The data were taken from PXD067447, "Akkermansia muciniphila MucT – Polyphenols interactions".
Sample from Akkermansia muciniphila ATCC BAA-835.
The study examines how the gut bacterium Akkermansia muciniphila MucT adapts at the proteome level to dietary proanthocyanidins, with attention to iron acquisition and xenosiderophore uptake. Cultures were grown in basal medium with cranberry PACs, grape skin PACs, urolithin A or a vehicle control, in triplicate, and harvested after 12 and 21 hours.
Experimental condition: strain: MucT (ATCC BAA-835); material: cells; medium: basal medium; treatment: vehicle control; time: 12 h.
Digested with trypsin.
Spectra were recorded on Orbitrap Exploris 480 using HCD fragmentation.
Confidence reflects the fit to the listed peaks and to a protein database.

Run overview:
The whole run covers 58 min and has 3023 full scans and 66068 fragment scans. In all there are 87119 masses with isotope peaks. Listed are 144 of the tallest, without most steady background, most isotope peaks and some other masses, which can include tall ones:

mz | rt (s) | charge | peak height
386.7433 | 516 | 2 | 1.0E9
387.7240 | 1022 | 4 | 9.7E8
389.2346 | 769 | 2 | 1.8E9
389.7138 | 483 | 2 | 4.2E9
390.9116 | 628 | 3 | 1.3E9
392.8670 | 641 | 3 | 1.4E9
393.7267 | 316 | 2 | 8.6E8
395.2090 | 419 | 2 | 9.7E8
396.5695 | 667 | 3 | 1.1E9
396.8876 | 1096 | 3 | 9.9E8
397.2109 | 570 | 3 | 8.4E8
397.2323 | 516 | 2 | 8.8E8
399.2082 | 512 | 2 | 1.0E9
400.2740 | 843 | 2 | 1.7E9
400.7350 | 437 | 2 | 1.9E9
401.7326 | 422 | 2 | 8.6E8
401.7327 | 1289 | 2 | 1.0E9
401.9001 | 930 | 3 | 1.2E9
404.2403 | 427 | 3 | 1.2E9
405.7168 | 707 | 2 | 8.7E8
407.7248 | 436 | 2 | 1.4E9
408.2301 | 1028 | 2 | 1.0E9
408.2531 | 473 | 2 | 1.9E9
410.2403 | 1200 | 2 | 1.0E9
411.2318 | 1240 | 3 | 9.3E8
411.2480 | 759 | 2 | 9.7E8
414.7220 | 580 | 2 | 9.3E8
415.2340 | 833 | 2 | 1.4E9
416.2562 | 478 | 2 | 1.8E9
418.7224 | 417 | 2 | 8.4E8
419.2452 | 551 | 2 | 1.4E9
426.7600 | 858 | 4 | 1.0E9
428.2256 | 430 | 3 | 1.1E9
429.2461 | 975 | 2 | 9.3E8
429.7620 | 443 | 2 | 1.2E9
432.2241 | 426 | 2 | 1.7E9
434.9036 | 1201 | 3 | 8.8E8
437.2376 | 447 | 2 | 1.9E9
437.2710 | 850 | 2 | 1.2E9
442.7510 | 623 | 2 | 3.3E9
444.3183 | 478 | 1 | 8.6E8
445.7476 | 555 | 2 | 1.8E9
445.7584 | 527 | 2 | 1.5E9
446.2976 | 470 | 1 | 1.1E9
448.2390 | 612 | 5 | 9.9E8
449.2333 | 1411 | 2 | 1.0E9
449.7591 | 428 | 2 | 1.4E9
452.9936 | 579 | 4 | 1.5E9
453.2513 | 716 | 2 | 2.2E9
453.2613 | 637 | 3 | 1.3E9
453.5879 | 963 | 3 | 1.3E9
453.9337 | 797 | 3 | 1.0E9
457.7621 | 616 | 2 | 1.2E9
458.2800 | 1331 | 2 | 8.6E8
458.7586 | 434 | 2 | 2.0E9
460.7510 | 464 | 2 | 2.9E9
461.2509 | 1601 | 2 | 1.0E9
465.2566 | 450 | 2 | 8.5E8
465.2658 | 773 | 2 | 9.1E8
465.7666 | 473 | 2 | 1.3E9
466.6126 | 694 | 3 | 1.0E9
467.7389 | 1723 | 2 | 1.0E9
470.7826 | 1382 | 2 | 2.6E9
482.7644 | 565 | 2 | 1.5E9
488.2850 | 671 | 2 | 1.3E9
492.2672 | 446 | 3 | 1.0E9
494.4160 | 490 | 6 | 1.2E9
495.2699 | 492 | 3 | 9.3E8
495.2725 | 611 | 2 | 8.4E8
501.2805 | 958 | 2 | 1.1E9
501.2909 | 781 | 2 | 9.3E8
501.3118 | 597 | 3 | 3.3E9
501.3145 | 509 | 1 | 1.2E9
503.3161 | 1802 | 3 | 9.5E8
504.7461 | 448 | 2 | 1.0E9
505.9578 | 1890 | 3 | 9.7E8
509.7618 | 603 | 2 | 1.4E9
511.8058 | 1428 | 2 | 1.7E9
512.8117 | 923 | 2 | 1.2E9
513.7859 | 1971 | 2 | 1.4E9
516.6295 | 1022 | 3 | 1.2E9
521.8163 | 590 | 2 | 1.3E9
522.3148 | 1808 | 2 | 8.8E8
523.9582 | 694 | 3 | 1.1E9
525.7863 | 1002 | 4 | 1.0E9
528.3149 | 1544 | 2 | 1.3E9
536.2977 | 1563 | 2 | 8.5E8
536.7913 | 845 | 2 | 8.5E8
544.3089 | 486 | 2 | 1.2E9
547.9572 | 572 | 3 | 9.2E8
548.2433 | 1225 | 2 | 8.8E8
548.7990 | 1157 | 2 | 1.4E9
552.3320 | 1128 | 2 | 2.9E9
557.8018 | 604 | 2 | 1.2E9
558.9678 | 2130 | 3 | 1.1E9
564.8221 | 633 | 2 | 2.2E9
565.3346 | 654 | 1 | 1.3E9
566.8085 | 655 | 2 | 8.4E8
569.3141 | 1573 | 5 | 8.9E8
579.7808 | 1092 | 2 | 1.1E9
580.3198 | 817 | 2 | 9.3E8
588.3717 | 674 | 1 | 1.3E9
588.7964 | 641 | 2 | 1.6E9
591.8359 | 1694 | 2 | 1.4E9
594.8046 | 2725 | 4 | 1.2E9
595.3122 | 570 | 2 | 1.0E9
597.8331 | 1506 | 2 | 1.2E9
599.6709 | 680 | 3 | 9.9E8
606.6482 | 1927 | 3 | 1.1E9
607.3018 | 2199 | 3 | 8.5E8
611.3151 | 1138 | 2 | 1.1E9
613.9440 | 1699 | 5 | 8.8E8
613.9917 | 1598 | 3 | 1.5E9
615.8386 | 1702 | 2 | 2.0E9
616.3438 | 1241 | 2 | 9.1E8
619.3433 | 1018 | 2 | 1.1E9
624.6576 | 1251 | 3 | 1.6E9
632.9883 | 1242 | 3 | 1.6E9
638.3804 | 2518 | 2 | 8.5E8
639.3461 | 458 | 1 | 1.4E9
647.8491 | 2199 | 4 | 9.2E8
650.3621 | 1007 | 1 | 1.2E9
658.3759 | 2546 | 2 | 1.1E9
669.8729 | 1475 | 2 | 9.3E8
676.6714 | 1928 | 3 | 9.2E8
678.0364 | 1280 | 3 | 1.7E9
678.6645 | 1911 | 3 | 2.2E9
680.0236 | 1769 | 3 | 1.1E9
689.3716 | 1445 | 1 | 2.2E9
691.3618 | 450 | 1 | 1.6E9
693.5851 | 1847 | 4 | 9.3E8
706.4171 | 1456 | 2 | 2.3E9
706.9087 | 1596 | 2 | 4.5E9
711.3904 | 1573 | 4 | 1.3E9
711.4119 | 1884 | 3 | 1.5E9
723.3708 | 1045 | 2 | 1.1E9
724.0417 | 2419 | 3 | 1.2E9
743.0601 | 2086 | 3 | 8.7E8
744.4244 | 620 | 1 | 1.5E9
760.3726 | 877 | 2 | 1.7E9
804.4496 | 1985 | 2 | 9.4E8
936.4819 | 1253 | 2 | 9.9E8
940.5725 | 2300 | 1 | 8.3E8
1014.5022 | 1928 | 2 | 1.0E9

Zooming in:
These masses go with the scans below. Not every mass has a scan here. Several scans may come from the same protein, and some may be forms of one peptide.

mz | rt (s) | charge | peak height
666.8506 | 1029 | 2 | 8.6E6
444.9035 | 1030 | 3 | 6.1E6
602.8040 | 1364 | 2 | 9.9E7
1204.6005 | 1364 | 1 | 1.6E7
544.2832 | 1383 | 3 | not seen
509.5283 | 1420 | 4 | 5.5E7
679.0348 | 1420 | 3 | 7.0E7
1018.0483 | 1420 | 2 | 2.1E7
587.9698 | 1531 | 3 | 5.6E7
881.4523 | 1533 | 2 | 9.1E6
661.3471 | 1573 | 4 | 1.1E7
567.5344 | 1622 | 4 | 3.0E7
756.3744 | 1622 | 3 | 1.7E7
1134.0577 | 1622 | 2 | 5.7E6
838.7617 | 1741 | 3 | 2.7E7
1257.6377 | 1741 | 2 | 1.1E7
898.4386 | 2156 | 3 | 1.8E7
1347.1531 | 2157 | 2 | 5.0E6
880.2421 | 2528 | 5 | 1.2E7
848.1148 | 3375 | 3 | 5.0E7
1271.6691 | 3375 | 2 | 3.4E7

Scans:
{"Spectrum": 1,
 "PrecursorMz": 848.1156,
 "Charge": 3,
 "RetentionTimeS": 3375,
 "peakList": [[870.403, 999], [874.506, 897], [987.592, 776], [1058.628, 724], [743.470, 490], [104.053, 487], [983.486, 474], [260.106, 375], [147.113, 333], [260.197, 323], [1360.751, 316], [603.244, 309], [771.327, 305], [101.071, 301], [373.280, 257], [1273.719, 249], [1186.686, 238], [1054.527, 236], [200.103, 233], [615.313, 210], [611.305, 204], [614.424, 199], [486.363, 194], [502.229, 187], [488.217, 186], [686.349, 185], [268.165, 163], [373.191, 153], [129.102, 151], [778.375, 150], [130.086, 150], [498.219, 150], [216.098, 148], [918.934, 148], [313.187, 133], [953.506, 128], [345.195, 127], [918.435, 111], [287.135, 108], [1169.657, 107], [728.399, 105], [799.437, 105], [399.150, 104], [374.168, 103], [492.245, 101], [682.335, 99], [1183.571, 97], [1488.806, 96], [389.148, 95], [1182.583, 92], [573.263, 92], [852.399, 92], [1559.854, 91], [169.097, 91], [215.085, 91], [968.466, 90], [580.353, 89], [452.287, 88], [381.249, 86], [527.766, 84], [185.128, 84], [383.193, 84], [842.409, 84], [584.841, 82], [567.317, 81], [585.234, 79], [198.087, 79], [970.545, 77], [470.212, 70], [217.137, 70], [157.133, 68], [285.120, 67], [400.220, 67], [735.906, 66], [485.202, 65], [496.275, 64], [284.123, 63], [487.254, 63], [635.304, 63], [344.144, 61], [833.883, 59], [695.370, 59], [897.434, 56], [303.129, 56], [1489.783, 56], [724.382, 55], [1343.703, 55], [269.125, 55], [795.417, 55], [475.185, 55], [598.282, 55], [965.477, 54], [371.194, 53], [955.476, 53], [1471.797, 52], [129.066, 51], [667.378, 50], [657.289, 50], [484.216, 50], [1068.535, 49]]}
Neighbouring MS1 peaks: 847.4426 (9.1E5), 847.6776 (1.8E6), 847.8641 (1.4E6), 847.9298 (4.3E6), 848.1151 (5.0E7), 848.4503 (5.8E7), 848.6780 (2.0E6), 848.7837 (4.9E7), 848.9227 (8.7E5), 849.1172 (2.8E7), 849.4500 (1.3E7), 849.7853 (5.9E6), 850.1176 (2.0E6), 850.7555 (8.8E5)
Peaks accounted for: 147.11 y1+ +K, 260.20 y2+ +L, 373.28 y3+ +L, 486.36 y4+ +L, 614.42 y5+ +Q, 743.47 y6+ +E, 874.51 y7+ +M, 987.59 y8+ +L, 1058.63 y9+ +A, 1186.69 y10+ +Q, 1273.72 y11+ +S, 1360.75 y12+ +S, 1488.81 y13+ +Q, 1559.85 y14+ +A, 970.55 y18++, 129.07 b2+ +AG, 260.11 b3+ +M, 373.19 b4+ +L, 488.22 b5+ +D, 603.24 b6+ +D, 771.33 b8+ +PA, 870.40 b9+ +V, 983.49 b10+ +L, 1054.53 b11+ +A, 1182.58 b12+ +Q, 129.10 y1-H2O+, 130.09 y1-NH3+, 1169.66 y10-NH3+, 584.84 y10-H2O++, 735.91 y13-H2O++, 470.21 b5-H2O+, 585.23 b6-H2O+, 852.40 b9-H2O+, 965.48 b10-H2O+, 101.07 a2+, 345.20 a4+, 842.41 a9+, 157.13 int LA-CO, 169.10 int PA, 185.13 int LA, 198.09 int QS-H2O, 200.10 int AQ, 216.10 int QS, 268.17 int PAV, 269.13 int AQS-H2O, 284.12 int DPA, 285.12 int QSS-H2O, 287.14 int AQS, 303.13 int QSS, 313.19 int LAQ, 344.14 int LDD, 371.19 int EQL, 374.17 int AQSS, 381.25 int PAVL, 383.19 int DPAV, 389.15 int MEQ, 399.15 int DDPA, 400.22 int LAQS, 452.29 int PAVLA, 475.19 int MLDD, 104.05 immonium M
Assignment: AGMLDDPAVLAQSSQALMEQLLLK
ID confidence: confident, 99%
Other possibilities: none

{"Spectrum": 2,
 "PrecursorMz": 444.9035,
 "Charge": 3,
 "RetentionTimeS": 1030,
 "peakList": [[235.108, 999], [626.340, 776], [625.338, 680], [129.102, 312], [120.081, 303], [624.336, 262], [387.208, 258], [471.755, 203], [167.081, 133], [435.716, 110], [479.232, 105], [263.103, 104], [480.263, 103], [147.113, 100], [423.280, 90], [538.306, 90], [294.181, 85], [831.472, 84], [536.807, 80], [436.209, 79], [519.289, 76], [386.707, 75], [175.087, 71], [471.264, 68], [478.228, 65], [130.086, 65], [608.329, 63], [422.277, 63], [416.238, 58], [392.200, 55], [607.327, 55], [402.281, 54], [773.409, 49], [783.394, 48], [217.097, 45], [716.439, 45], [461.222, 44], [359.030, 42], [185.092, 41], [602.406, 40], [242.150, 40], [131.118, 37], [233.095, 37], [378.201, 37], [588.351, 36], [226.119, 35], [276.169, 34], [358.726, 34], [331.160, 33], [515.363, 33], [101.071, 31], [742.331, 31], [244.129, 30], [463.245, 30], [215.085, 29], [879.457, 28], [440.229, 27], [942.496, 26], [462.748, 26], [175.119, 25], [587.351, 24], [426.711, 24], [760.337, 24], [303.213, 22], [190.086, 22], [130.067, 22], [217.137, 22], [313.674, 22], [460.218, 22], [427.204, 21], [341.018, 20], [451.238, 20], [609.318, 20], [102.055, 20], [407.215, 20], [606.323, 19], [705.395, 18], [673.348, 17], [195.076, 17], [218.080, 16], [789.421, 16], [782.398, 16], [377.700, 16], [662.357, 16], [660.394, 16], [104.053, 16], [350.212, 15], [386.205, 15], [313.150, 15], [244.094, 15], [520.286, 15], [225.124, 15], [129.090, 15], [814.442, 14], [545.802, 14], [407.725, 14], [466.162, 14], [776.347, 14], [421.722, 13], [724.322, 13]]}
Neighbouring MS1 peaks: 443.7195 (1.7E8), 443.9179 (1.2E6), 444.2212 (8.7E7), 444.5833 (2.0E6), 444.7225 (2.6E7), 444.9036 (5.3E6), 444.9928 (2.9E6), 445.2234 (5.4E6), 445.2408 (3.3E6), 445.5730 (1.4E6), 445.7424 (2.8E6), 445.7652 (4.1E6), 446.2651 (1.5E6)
Peaks accounted for: 147.11 y1+ +K, 303.21 y2+ +R, 402.28 y3+ +V, 515.36 y4+ +L, 602.41 y5+ +S, 716.44 y6+ +N, 358.73 y6++, 831.47 y7+ +D, 416.24 y7++, 480.26 y8++ +Q, 536.81 y9++ +L, 129.10 y1-H2O+, 130.09 y1-NH3+, 350.21 y6-NH3++, 814.44 y7-NH3+, 407.73 y7-NH3++, 942.50 y8-NH3+, 471.26 y8-H2O++, 471.76 y8-NH3++, 102.06 a1+, 233.10 a2+, 101.07 immonium Q, 104.05 immonium M
Assignment: EMLQDNSLVRK
ID confidence: confident, 99%
Other possibilities: none

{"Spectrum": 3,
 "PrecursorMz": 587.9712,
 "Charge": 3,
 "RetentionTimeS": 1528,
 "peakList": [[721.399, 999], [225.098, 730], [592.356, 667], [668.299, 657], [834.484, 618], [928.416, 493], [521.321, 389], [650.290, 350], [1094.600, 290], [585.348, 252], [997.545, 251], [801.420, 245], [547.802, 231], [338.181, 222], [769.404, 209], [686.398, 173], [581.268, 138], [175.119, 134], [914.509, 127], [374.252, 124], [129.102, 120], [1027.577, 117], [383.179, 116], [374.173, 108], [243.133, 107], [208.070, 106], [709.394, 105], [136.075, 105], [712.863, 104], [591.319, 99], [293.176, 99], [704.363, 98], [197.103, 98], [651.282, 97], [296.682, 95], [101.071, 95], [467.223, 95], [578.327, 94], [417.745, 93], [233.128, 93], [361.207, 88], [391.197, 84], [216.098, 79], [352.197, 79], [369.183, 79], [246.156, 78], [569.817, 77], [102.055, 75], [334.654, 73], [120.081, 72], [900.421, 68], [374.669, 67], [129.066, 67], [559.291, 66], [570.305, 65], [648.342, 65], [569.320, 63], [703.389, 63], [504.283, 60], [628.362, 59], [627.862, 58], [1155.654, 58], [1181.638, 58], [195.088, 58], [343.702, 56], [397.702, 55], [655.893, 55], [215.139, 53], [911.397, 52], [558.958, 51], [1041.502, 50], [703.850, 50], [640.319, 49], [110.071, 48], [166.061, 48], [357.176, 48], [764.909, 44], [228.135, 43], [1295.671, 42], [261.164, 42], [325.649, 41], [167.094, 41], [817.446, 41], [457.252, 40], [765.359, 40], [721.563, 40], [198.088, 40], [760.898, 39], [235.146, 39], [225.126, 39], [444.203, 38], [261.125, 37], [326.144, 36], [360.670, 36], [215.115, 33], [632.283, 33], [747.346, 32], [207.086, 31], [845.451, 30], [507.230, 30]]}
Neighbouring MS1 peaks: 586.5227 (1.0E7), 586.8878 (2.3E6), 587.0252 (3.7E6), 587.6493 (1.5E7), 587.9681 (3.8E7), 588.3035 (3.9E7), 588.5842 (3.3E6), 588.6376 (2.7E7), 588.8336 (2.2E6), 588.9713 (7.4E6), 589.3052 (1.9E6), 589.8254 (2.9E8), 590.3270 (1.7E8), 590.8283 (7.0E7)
Peaks accounted for: 175.12 y1+ +R, 246.16 y2+ +A, 374.25 y3+ +K, 521.32 y4+ +F, 261.16 y4++, 592.36 y5+ +A, 296.68 y5++, 721.40 y6+ +E, 361.21 y6++, 834.48 y7+ +L, 417.75 y7++, 997.55 y8+ +Y, 1094.60 y9+ +P, 547.80 y9++, 1181.64 y10+ +S, 591.32 y10++, 1295.67 y11+ +N, 648.34 y11++, 712.86 y12++ +E, 769.40 y13++ +L, 558.96 y14+++ +H, 225.10 b2+ +SH, 338.18 b3+ +L, 467.22 b4+ +E, 581.27 b5+ +N, 668.30 b6+ +S, 334.65 b6++, 765.36 b7+ +P, 383.18 b7++, 928.42 b8+ +Y, 1041.50 b9+ +L, 703.39 y6-H2O+, 352.20 y6-H2O++, 703.85 y12-H2O++, 760.90 y13-NH3++, 207.09 b2-H2O+, 650.29 b6-H2O+, 325.65 b6-H2O++, 326.14 b6-NH3++, 747.35 b7-H2O+, 374.17 b7-H2O++, 374.67 b7-NH3++, 911.40 b8-NH3+, 197.10 a2+, 900.42 a8+, 215.14 int LE-CO, 233.13 int PY-CO, 243.13 int LE, 261.13 int PY, 357.18 int LEN, 102.06 immonium E, 110.07 immonium H, 120.08 immonium F, 136.08 immonium Y, 559.29 y14+++ iso1
Assignment: SHLENSPYLEAFKAR
ID confidence: confident, 99%
Other possibilities: none
Likely interfering peptide: AGSQYVQLLDTPANRK, 3+, precursor 587.65. Ions: 129.07 b2+, 216.10 b3+, 585.35 y5+, 686.40 y6+, 801.42 y7+, 914.51 y8+, 1155.65 y10+

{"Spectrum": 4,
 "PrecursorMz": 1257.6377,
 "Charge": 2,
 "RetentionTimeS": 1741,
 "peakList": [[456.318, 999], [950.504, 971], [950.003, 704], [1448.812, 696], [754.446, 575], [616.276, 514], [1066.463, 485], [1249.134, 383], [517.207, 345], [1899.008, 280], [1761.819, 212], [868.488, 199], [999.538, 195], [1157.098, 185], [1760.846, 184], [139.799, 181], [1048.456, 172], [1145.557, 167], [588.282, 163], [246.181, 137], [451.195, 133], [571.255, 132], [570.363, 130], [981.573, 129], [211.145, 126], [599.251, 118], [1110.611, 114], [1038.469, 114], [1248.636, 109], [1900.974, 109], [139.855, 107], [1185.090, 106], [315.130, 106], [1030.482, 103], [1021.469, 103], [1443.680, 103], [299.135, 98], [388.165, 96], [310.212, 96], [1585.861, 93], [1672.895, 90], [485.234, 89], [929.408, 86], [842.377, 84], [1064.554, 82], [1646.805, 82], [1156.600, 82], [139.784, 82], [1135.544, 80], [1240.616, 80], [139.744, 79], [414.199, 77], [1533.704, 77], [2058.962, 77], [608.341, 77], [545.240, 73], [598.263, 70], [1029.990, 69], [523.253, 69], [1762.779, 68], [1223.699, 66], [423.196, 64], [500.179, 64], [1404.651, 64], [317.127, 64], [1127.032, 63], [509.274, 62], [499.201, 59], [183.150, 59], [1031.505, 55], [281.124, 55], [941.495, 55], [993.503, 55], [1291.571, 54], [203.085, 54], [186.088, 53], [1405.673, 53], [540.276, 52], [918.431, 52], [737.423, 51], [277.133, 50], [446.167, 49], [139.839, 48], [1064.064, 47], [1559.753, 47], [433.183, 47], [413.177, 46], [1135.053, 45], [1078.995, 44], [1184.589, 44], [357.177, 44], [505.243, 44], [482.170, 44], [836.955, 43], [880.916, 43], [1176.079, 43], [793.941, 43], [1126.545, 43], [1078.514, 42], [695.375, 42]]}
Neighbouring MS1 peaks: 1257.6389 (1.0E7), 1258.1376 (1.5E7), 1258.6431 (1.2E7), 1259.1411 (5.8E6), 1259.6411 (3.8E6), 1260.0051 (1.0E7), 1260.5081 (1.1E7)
Peaks accounted for: 246.18 y2+ +VK, 456.32 y4+ +PL, 570.36 y5+ +N, 754.45 y7+ +PS, 868.49 y8+ +N, 981.57 y9+ +L, 1110.61 y10+ +E, 1223.70 y11+ +L, 1448.81 y13+ +PQ, 1585.86 y14+ +H, 1672.90 y15+ +S, 836.96 y15++, 1899.01 y17+ +PE, 950.00 y17++, 999.54 y18++ +V, 1064.06 y19++ +E, 1156.60 y21++ +GQ, 203.09 b2+ +AM, 388.17 b4+ +GQ, 517.21 b5+ +E, 616.28 b6+ +V, 842.38 b8+ +PE, 929.41 b9+ +S, 1066.46 b10+ +H, 1291.57 b12+ +PQ, 1404.65 b13+ +L, 1533.70 b14+ +E, 1646.81 b15+ +L, 1760.85 b16+ +N, 880.92 b16++, 2058.96 b19+ +PSN, 1029.99 b19++, 1078.51 b20++ +P, 1135.05 b21++ +L, 1184.59 b22++ +V, 737.42 y7-NH3+, 941.50 y17-NH3++, 499.20 b5-H2O+, 500.18 b5-NH3+, 598.26 b6-H2O+, 599.25 b6-NH3+, 1048.46 b10-H2O+, 1021.47 b19-NH3++, 1126.55 b21-NH3++, 1176.08 b22-NH3++, 588.28 a6+, 1038.47 a10+, 1248.64 prec-H2O++, 1249.13 prec-NH3++, 183.15 int PL-CO, 186.09 int GQ, 211.15 int PL, 281.12 int NPS-H2O, 299.14 int NPS, 310.21 int PLV, 315.13 int GQE, 317.13 int MGQ, 357.18 int QEV, 413.18 int NPSN, 414.20 int GQEV, 446.17 int MGQE, 451.20 int PESH, 509.27 int PSNPL, 608.34 int PSNPLV, 695.38 int PQLELN, 950.50 y17++ iso1, 1157.10 y21++ iso1, 1185.09 b22++ iso1
Assignment: AMGQEVPESHPQLELNPSNPLVK
ID confidence: confident, 99%
Other possibilities: none

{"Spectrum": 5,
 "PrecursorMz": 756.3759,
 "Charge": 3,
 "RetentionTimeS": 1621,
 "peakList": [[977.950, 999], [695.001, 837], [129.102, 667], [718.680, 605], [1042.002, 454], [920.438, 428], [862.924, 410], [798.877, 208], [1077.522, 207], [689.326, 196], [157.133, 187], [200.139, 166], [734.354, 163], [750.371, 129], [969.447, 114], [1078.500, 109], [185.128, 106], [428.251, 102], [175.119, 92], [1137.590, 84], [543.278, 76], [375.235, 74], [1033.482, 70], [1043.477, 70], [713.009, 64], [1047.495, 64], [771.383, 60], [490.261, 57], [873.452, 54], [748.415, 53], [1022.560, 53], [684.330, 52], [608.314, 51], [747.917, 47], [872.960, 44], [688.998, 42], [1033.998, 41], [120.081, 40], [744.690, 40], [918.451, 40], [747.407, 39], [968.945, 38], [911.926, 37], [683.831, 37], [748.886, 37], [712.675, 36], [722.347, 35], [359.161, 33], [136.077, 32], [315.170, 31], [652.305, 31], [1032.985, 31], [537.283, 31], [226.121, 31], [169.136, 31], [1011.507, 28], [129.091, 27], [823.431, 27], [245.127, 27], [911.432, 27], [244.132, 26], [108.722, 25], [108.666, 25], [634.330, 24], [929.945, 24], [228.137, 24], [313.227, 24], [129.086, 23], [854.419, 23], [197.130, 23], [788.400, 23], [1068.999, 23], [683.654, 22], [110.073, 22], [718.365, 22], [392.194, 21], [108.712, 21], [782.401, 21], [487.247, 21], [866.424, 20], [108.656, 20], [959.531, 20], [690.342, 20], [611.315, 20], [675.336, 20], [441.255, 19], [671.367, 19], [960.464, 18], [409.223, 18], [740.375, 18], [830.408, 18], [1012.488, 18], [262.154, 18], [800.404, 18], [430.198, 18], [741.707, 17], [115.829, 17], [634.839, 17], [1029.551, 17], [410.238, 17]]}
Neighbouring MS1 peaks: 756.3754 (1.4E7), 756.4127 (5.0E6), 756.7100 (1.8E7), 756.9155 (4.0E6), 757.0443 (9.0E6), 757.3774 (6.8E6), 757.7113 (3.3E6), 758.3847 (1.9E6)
Peaks accounted for: 175.12 y1+ +R, 262.15 y2+ +S, 409.22 y3+ +F, 537.28 y4+ +Q, 608.31 y5+ +A, 771.38 y6+ +Y, 918.45 y7+ +F, 1047.50 y8+ +E, 683.83 y10++ +YR, 734.35 y11++ +T, 798.88 y12++ +E, 862.92 y13++ +K, 920.44 y14++ +D, 977.95 y15++ +D, 652.31 y15+++, 1042.00 y16++ +K, 695.00 y16+++, 1077.52 y17++ +A, 718.68 y17+++, 185.13 b2+ +LA, 313.23 b3+ +K, 428.25 b4+ +D, 543.28 b5+ +D, 671.37 b6+ +K, 800.40 b7+ +E, 675.34 b11++, 748.89 b12++ +F, 830.41 b13++ +Y, 929.95 b15++ +AQ, 245.13 y2-NH3+, 392.19 y3-NH3+, 854.42 y13-NH3++, 911.43 y14-H2O++, 911.93 y14-NH3++, 968.95 y15-H2O++, 969.45 y15-NH3++, 1032.99 y16-H2O++, 1033.48 y16-NH3++, 1069.00 y17-NH3++, 410.24 b4-H2O+, 782.40 b7-H2O+, 157.13 a2+, 750.37 prec-H2O+++, 200.14 int AK, 120.08 immonium F, 136.08 immonium Y, 684.33 y10++ iso1
Assignment: LAKDDKETYREFYAQFSR
ID confidence: confident, 99%
Other possibilities: none

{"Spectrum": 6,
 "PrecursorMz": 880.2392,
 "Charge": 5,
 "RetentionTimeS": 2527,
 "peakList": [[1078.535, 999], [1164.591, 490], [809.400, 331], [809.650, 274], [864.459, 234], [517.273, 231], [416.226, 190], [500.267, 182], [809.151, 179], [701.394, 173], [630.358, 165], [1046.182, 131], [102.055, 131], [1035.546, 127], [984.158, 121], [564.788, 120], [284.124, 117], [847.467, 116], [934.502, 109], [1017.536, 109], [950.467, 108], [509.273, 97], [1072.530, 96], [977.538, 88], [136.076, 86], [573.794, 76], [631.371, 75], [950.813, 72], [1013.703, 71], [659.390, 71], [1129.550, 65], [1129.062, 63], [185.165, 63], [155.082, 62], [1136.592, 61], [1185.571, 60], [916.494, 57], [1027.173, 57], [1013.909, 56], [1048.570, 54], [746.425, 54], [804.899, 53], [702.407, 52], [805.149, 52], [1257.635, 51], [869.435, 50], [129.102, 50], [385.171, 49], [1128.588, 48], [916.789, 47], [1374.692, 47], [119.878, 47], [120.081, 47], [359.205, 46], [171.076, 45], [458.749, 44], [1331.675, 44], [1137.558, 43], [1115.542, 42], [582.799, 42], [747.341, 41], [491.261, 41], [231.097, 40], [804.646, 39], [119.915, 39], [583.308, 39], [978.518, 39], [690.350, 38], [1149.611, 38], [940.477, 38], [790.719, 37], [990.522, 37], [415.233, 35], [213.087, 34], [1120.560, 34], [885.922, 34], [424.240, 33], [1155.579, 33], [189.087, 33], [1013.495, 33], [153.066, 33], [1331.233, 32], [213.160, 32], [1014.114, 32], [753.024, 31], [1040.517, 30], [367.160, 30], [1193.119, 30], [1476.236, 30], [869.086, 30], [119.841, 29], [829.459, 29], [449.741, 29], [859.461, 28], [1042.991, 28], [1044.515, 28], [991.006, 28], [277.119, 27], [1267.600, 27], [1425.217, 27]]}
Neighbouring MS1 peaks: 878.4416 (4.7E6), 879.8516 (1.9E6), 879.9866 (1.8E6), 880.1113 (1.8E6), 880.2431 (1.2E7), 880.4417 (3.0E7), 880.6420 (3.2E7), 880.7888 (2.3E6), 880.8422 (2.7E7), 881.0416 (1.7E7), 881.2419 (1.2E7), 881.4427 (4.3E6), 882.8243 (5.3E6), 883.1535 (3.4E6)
Peaks accounted for: 359.21 y3+ +PSR, 416.23 y4+ +G, 517.27 y5+ +T, 630.36 y6+ +L, 701.39 y7+ +A, 864.46 y8+ +Y, 977.54 y9+ +I, 1048.57 y10+ +A, 990.52 y18++, 1128.59 y20++ +YL, 1193.12 y21++ +E, 1257.64 y22++ +E, 1374.69 y24++ +SF, 916.79 y24+++, 1425.22 y25++ +T, 950.47 y25+++, 984.16 y26+++ +T, 1027.17 y27+++ +E, 1046.18 y28+++ +G, 1078.54 y29+++ +P, 659.39 b5+, 746.43 b6+ +S, 847.47 b7+ +T, 424.24 b7++, 934.50 b8+ +S, 1035.55 b9+ +T, 1164.59 b10+ +E, 582.80 b10++, 829.46 b7-H2O+, 415.23 b7-H2O++, 916.49 b8-H2O+, 458.75 b8-H2O++, 1017.54 b9-H2O+, 509.27 b9-H2O++, 573.79 b10-H2O++, 1136.59 a10+, 155.08 int PG, 171.08 int ST-H2O, 189.09 int ST, 213.09 int TE-H2O, 231.10 int TE, 277.12 int FE, 284.12 int EPG, 385.17 int TEPG, 102.06 immonium E, 120.08 immonium F, 136.08 immonium Y
Assignment: LLRFESTSTEPGETTSFEEYLTRMKEGQTAIYALTGPSR
ID confidence: confident, 99%
Other possibilities: none

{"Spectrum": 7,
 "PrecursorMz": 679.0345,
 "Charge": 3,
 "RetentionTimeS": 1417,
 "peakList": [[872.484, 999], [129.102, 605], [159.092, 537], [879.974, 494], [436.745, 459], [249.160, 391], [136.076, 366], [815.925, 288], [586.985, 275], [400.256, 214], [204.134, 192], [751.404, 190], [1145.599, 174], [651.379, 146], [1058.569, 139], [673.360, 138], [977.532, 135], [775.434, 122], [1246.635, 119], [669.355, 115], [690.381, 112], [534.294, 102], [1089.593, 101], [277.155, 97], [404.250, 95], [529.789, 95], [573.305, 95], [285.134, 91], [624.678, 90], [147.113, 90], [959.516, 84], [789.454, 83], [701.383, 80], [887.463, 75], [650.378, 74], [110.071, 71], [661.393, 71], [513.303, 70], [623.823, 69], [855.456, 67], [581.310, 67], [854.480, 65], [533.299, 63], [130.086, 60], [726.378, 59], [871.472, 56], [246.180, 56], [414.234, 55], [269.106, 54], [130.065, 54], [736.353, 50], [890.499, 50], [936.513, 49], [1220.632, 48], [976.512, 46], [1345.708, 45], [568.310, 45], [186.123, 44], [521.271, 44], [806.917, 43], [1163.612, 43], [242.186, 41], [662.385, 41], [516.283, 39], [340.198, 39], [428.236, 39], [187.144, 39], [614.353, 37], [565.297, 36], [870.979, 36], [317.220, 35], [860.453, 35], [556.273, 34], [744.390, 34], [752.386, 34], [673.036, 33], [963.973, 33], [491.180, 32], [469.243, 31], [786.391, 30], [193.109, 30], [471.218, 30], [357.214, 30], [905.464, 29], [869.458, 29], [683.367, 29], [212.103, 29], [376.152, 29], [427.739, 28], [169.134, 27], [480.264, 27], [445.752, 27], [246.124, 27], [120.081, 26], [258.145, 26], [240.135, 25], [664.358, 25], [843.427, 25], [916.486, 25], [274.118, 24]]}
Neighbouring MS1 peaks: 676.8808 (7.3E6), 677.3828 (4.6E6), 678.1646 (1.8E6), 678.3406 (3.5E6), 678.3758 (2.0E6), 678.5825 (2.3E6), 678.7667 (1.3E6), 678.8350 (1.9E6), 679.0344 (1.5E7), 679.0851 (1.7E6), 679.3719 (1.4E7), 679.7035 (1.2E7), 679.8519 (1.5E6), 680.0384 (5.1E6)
Peaks accounted for: 147.11 y1+ +K, 204.13 y2+ +G, 317.22 y3+ +L, 404.25 y4+ +S, 533.30 y5+ +E, 661.39 y6+ +K, 775.43 y7+ +N, 872.48 y8+ +P, 436.75 y8++, 1058.57 y9+ +W, 529.79 y9++, 1145.60 y10+ +S, 573.31 y10++, 1246.64 y11+ +T, 623.82 y11++, 1345.71 y12+ +V, 673.36 y12++, 751.40 y14++ +GV, 815.93 y15++ +E, 879.97 y16++ +K, 586.99 y16+++, 936.51 y17++ +L, 624.68 y17+++, 277.16 b2+ +YL, 534.29 b4+ +KE, 690.38 b6+ +GV, 789.45 b7+ +V, 890.50 b8+ +T, 445.75 b8++, 977.53 b9+ +S, 1163.61 b10+ +W, 916.49 b16++, 129.10 y1-H2O+, 130.09 y1-NH3+, 186.12 y2-H2O+, 258.15 y5-H2O++, 854.48 y8-H2O+, 855.46 y8-NH3+, 427.74 y8-H2O++, 428.24 y8-NH3++, 521.27 y9-NH3++, 664.36 y12-H2O++, 806.92 y15-H2O++, 870.98 y16-H2O++, 871.47 y16-NH3++, 516.28 b4-H2O+, 959.52 b9-H2O+, 480.26 b9-H2O++, 249.16 a2+, 662.39 a6+, 673.04 prec-H2O+++, 212.10 int PN, 242.19 int LK, 246.12 int SW-CO, 274.12 int SW, 340.20 int PNK, 357.21 int GVVT, 414.23 int KEGV, 469.24 int PNKE, 556.27 int PNKES, 669.36 int PNKESL, 136.08 immonium Y, 159.09 immonium W
Assignment: YLKEGVVTSWPNKESLGK
ID confidence: confident, 99%
Other possibilities: none

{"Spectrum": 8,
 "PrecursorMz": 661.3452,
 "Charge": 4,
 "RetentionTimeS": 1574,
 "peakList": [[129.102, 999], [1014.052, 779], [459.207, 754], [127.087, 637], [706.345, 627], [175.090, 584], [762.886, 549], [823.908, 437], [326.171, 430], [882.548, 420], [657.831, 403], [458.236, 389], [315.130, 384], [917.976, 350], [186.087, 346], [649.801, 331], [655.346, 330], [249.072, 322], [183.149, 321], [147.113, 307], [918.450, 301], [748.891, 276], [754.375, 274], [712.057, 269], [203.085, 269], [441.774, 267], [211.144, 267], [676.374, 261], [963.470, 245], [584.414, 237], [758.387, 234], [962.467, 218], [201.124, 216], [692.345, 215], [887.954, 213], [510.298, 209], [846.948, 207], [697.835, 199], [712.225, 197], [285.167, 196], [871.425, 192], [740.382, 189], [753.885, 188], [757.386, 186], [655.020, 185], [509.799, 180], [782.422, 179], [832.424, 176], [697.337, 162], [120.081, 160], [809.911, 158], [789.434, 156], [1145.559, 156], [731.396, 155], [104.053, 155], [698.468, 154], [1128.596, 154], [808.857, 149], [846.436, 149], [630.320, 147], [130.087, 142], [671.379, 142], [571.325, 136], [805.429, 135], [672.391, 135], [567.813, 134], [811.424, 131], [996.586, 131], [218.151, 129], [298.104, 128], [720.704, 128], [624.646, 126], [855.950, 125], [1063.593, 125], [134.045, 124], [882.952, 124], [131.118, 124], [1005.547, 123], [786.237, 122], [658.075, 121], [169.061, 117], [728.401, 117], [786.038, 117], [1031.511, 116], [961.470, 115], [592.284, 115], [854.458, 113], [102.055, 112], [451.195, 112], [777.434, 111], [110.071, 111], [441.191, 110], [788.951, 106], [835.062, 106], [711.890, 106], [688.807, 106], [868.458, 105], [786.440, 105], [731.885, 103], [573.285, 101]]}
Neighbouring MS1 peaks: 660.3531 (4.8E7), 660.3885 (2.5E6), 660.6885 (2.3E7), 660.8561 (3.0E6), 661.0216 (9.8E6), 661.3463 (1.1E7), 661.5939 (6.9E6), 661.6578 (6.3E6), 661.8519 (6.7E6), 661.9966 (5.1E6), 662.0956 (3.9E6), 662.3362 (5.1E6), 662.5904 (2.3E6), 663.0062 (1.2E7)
Against scan 4, the neutral mass is about 128.09 Da heavier. Shared peaks include that scan's b2+. Shifted by that mass, divided by the ion's charge: that scan's y4+ to 584.41 (y5+ here), y5+ to 698.47 (y6+ here), y7+ to 882.55 (y8+ here), y8+ to 996.59 (y9+ here), y17++ to 1014.05 (y18++ here).
Peaks accounted for: 147.11 y1+ +K, 584.41 y5+, 698.47 y6+ +N, 882.55 y8+ +PS, 441.77 y8++, 996.59 y9+ +N, 788.95 y14++, 1014.05 y18++, 676.37 y18+++, 1063.59 y19++ +V, 203.09 b2+ +AM, 823.91 b15++, 129.10 y1-H2O+, 130.09 y1-NH3+, 1005.55 y18-NH3++, 175.09 a2+, 315.13 int GQE, 326.17 int EVP, 451.20 int PESH, 102.06 immonium E, 104.05 immonium M, 110.07 immonium H
Assignment: AMGQEVPESHPQLELNPSNPLVKK
ID confidence: probable, 90%
Other possibilities: none

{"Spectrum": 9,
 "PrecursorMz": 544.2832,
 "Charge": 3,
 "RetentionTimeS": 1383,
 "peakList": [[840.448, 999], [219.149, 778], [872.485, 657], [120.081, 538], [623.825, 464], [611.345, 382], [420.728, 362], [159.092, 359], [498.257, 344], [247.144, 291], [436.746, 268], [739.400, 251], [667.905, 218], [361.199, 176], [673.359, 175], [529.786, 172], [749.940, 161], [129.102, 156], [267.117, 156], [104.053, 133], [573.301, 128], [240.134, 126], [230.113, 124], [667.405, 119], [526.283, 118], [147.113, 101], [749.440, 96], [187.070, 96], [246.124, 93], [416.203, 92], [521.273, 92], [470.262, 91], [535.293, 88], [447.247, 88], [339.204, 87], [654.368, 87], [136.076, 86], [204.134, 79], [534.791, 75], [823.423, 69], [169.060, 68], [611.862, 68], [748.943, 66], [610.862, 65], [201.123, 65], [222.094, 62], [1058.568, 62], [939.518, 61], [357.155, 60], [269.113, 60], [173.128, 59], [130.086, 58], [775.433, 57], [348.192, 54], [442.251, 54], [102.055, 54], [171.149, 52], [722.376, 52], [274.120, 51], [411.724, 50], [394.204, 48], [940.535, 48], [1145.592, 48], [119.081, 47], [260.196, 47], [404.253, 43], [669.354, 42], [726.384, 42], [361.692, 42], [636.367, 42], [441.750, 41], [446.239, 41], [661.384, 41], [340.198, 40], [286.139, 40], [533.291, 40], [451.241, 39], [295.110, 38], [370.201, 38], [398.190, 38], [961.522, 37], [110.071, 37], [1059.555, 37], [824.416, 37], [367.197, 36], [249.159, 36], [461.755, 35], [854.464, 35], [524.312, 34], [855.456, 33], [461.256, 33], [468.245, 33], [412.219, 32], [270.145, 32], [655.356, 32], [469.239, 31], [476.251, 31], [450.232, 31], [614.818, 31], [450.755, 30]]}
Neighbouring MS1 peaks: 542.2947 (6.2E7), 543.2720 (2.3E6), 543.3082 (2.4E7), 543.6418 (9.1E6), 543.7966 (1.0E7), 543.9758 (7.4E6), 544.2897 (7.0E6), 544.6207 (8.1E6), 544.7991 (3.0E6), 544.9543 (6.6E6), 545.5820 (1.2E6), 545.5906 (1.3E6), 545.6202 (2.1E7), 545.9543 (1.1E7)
Relative to scan 7, the neutral mass is about 404.25 Da lighter. Shared peaks include scan 7's y8+, y8++, y9+, y9++, y10+, y10++, y11++ and y12++.
Peaks accounted for: 147.11 y1+ +K, 204.13 y2+ +G, 404.25 y4+ +SL, 533.29 y5+ +E, 661.38 y6+ +K, 775.43 y7+ +N, 872.49 y8+ +P, 436.75 y8++, 1058.57 y9+ +W, 529.79 y9++, 1145.59 y10+ +S, 573.30 y10++, 623.83 y11++ +T, 673.36 y12++ +V, 187.07 b2+ +EG, 286.14 b3+ +V, 129.10 y1-H2O+, 130.09 y1-NH3+, 854.46 y8-H2O+, 855.46 y8-NH3+, 521.27 y9-NH3++, 614.82 y11-H2O++, 169.06 b2-H2O+, 367.20 b4-H2O+, 468.25 b5-H2O+, 102.06 a1+, 340.20 int PNK, 469.24 int PNKE, 669.35 int PNKESL, 159.09 immonium W
Assignment: EGVVTSWPNKESLGK
ID confidence: probable, 90%
Other possibilities: none
Likely interfering peptide: FVTQLHRW, 2+, precursor 543.80. Ions: 247.14 b2+, 348.19 b3+, 361.20 y2+, 476.25 b4+, 498.26 y3+, 611.35 y4+, 739.40 y5+, 840.45 y6+, 939.52 y7+

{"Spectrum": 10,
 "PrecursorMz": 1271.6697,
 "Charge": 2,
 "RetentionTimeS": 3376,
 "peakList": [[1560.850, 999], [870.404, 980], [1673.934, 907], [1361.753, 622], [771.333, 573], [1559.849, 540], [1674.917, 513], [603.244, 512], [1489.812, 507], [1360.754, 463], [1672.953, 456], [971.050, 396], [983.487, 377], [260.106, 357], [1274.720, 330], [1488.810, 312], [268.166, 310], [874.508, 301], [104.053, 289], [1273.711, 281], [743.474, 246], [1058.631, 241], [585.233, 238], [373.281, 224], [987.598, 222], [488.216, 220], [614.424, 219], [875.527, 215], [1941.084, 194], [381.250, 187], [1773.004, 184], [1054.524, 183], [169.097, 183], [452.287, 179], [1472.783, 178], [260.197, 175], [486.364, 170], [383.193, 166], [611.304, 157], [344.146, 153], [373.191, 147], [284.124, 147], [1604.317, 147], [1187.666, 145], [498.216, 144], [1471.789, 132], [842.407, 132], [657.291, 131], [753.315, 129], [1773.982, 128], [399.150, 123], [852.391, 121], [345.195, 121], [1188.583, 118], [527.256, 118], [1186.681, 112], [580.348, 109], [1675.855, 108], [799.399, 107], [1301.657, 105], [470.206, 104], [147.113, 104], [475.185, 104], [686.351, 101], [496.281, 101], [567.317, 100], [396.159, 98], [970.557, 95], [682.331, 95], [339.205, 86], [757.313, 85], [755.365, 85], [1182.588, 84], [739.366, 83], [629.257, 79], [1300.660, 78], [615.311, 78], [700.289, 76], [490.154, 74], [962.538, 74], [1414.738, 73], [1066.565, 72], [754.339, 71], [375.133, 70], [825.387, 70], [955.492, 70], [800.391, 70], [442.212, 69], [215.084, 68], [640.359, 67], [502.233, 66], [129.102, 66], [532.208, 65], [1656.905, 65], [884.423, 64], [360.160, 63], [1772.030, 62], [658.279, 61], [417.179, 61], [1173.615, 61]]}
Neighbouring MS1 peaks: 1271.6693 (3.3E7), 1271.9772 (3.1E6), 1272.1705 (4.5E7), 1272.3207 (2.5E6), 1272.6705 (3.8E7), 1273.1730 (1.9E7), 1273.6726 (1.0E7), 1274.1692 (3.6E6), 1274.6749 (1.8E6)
The same neutral mass as scan 1, at another charge and at about the same time. Shared peaks include that scan's y8+, y9+, y10+, y11+, y12+, y13+, y14+ and y18++.
Peaks accounted for: 147.11 y1+ +K, 260.20 y2+ +L, 373.28 y3+ +L, 486.36 y4+ +L, 614.42 y5+ +Q, 743.47 y6+ +E, 874.51 y7+ +M, 987.60 y8+ +L, 1058.63 y9+ +A, 1186.68 y10+ +Q, 1273.71 y11+ +S, 1360.75 y12+ +S, 1488.81 y13+ +Q, 1559.85 y14+ +A, 1672.95 y15+ +L, 970.56 y18++ +PAV, 260.11 b3+ +AGM, 373.19 b4+ +L, 488.22 b5+ +D, 603.24 b6+ +D, 700.29 b7+ +P, 771.33 b8+ +A, 870.40 b9+ +V, 983.49 b10+ +L, 1054.52 b11+ +A, 1182.59 b12+ +Q, 129.10 y1-H2O+, 1471.79 y13-NH3+, 470.21 b5-H2O+, 585.23 b6-H2O+, 753.32 b8-H2O+, 852.39 b9-H2O+, 345.20 a4+, 842.41 a9+, 955.49 a10+, 169.10 int PA, 268.17 int PAV, 284.12 int DPA, 344.15 int LDD, 360.16 int MLD, 381.25 int PAVL, 383.19 int DPAV, 399.15 int DDPA, 417.18 int GMLD, 452.29 int PAVLA, 475.19 int MLDD, 502.23 int LMEQ, 580.35 int PAVLAQ, 104.05 immonium M, 1274.72 y11+ iso1, 1361.75 y12+ iso1, 1472.78 y13-NH3+ iso1, 1489.81 y13+ iso1, 1560.85 y14+ iso1
Assignment: AGMLDDPAVLAQSSQALMEQLLLK
ID confidence: confident, 99%
Other possibilities: none

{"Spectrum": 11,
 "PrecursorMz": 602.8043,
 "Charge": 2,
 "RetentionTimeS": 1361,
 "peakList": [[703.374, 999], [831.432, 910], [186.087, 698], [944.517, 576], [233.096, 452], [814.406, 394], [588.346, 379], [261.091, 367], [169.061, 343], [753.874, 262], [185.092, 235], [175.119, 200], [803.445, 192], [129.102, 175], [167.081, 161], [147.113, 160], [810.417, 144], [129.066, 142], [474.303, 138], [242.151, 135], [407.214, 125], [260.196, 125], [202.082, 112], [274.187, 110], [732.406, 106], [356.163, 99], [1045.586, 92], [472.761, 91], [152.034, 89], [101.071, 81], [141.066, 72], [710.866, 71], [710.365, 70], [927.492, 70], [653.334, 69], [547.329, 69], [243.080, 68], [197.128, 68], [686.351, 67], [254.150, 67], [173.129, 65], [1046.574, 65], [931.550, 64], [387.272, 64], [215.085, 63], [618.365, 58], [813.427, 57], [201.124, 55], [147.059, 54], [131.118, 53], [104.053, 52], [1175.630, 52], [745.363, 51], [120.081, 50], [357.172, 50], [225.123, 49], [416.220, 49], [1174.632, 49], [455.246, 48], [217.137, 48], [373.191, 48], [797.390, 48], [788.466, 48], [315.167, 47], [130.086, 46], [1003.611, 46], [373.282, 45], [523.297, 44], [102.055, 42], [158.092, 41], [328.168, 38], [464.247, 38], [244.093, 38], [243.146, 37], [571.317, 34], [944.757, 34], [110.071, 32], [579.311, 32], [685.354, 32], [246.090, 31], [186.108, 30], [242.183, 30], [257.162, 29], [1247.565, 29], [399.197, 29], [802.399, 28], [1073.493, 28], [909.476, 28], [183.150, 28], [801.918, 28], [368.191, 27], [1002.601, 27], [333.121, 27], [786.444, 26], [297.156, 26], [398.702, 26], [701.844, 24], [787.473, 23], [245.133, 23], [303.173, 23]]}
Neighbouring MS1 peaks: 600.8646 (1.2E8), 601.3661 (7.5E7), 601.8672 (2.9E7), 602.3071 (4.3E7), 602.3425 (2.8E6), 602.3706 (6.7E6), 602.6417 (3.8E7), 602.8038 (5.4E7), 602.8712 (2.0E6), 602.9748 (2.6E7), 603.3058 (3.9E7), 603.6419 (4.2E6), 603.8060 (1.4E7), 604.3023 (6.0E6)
Against scan 2, the neutral mass is about 128.09 Da lighter. Moved by the same mass: that scan's y2+ to 175.12 (y1+ here), y3+ to 274.19 (y2+ here), y4+ to 387.27 (y3+ here), y5+ to 474.30 (y4+ here), y6+ to 588.35 (y5+ here).
Peaks accounted for: 175.12 y1+ +R, 274.19 y2+ +V, 387.27 y3+ +L, 474.30 y4+ +S, 588.35 y5+ +N, 703.37 y6+ +D, 831.43 y7+ +Q, 416.22 y7++, 944.52 y8+ +L, 472.76 y8++, 261.09 b2+ +EM, 158.09 y1-NH3+, 257.16 y2-NH3+, 571.32 y5-NH3+, 686.35 y6-NH3+, 813.43 y7-H2O+, 814.41 y7-NH3+, 407.21 y7-H2O++, 927.49 y8-NH3+, 464.25 y8-NH3++, 243.08 b2-H2O+, 356.16 b3-H2O+, 102.06 a1+, 233.10 a2+, 173.13 int SL-CO, 201.12 int SL, 202.08 int NS, 217.14 int ML-CO, 242.15 int LQ, 244.09 int QD, 245.13 int ML, 297.16 int NSL-H2O, 315.17 int NSL, 373.19 int MLQ, 101.07 immonium Q, 104.05 immonium M
Assignment: EMLQDNSLVR
ID confidence: confident, 99%
Other possibilities: none

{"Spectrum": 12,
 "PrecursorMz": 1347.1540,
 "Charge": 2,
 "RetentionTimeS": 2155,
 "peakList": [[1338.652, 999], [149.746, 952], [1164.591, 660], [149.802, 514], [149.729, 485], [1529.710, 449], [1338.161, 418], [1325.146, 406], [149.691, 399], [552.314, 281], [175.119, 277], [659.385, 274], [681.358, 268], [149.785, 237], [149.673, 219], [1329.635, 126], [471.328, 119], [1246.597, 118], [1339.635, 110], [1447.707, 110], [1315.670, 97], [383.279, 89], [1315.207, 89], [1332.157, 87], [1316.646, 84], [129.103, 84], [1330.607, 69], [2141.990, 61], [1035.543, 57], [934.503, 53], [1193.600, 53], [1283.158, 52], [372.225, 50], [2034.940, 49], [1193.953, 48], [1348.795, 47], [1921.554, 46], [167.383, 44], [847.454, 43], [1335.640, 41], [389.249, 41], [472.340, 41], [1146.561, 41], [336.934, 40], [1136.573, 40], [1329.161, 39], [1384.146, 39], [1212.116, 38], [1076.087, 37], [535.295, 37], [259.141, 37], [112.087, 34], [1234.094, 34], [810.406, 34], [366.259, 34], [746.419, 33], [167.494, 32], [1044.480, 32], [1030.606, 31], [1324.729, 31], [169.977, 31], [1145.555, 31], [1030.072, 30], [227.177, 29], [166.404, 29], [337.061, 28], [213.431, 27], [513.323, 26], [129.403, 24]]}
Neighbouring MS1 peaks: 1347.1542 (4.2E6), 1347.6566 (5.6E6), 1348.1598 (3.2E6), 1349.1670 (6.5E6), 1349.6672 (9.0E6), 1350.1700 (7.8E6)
Against scan 6, this peptide measures about 1703.87 Da lighter. The peaks in common include that scan's b5+, b6+, b7+, b8+, b9+ and b10+.
Peaks accounted for: 175.12 y1+ +R, 389.25 y3+ +LT, 552.31 y4+ +Y, 681.36 y5+ +E, 810.41 y6+ +E, 1044.48 y8+ +SF, 1145.56 y9+ +T, 1246.60 y10+ +T, 1529.71 y13+ +PGE, 2034.94 y18+, 227.18 b2+ +LL, 383.28 b3+ +R, 659.39 b5+ +FE, 746.42 b6+ +S, 847.45 b7+ +T, 934.50 b8+ +S, 1035.54 b9+ +T, 1164.59 b10+ +E, 1447.71 b13+ +PGE, 2141.99 b19+, 259.14 y2-NH3+, 372.23 y3-NH3+, 535.30 y4-NH3+, 513.32 b4-NH3+, 1146.56 b10-H2O+, 1338.16 prec-H2O++, 1338.65 prec-NH3++, 112.09 immonium R-NH3
Assignment: LLRFESTSTEPGETTSFEEYLTR
ID confidence: confident, 99%
Other possibilities: none

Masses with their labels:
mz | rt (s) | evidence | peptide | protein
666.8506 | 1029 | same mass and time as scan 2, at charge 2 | EMLQDNSLVRK | htpG
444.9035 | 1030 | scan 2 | EMLQDNSLVRK | htpG
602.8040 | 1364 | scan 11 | EMLQDNSLVR | htpG
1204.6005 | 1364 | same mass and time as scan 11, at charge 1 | EMLQDNSLVR | htpG
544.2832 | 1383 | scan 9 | EGVVTSWPNKESLGK | htpG
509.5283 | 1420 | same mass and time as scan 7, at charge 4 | YLKEGVVTSWPNKESLGK | htpG
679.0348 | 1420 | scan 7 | YLKEGVVTSWPNKESLGK | htpG
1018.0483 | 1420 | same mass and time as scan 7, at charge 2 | YLKEGVVTSWPNKESLGK | htpG
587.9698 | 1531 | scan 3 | SHLENSPYLEAFKAR | htpG
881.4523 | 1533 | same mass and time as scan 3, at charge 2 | SHLENSPYLEAFKAR | htpG
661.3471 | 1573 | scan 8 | AMGQEVPESHPQLELNPSNPLVKK | htpG
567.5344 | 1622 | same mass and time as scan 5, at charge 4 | LAKDDKETYREFYAQFSR | htpG
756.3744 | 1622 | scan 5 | LAKDDKETYREFYAQFSR | htpG
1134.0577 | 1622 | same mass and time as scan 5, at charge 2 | LAKDDKETYREFYAQFSR | htpG
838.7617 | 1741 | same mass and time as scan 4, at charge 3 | AMGQEVPESHPQLELNPSNPLVK | htpG
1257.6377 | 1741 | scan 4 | AMGQEVPESHPQLELNPSNPLVK | htpG
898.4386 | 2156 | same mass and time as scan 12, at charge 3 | LLRFESTSTEPGETTSFEEYLTR | htpG
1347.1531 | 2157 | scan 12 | LLRFESTSTEPGETTSFEEYLTR | htpG
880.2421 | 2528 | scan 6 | LLRFESTSTEPGETTSFEEYLTRMKEGQTAIYALTGPSR | htpG
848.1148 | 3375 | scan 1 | AGMLDDPAVLAQSSQALMEQLLLK | htpG
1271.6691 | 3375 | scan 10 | AGMLDDPAVLAQSSQALMEQLLLK | htpG

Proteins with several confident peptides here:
- Scans 1, 2, 3, 4, 5, 6, 7, 8, 9, 10, 11 and 12: 11 peptides of Chaperone protein HtpG (htpG, B2UP42). These scans cover residues 324-334, 350-439, 540-563 and 590-613 of its 613 residues.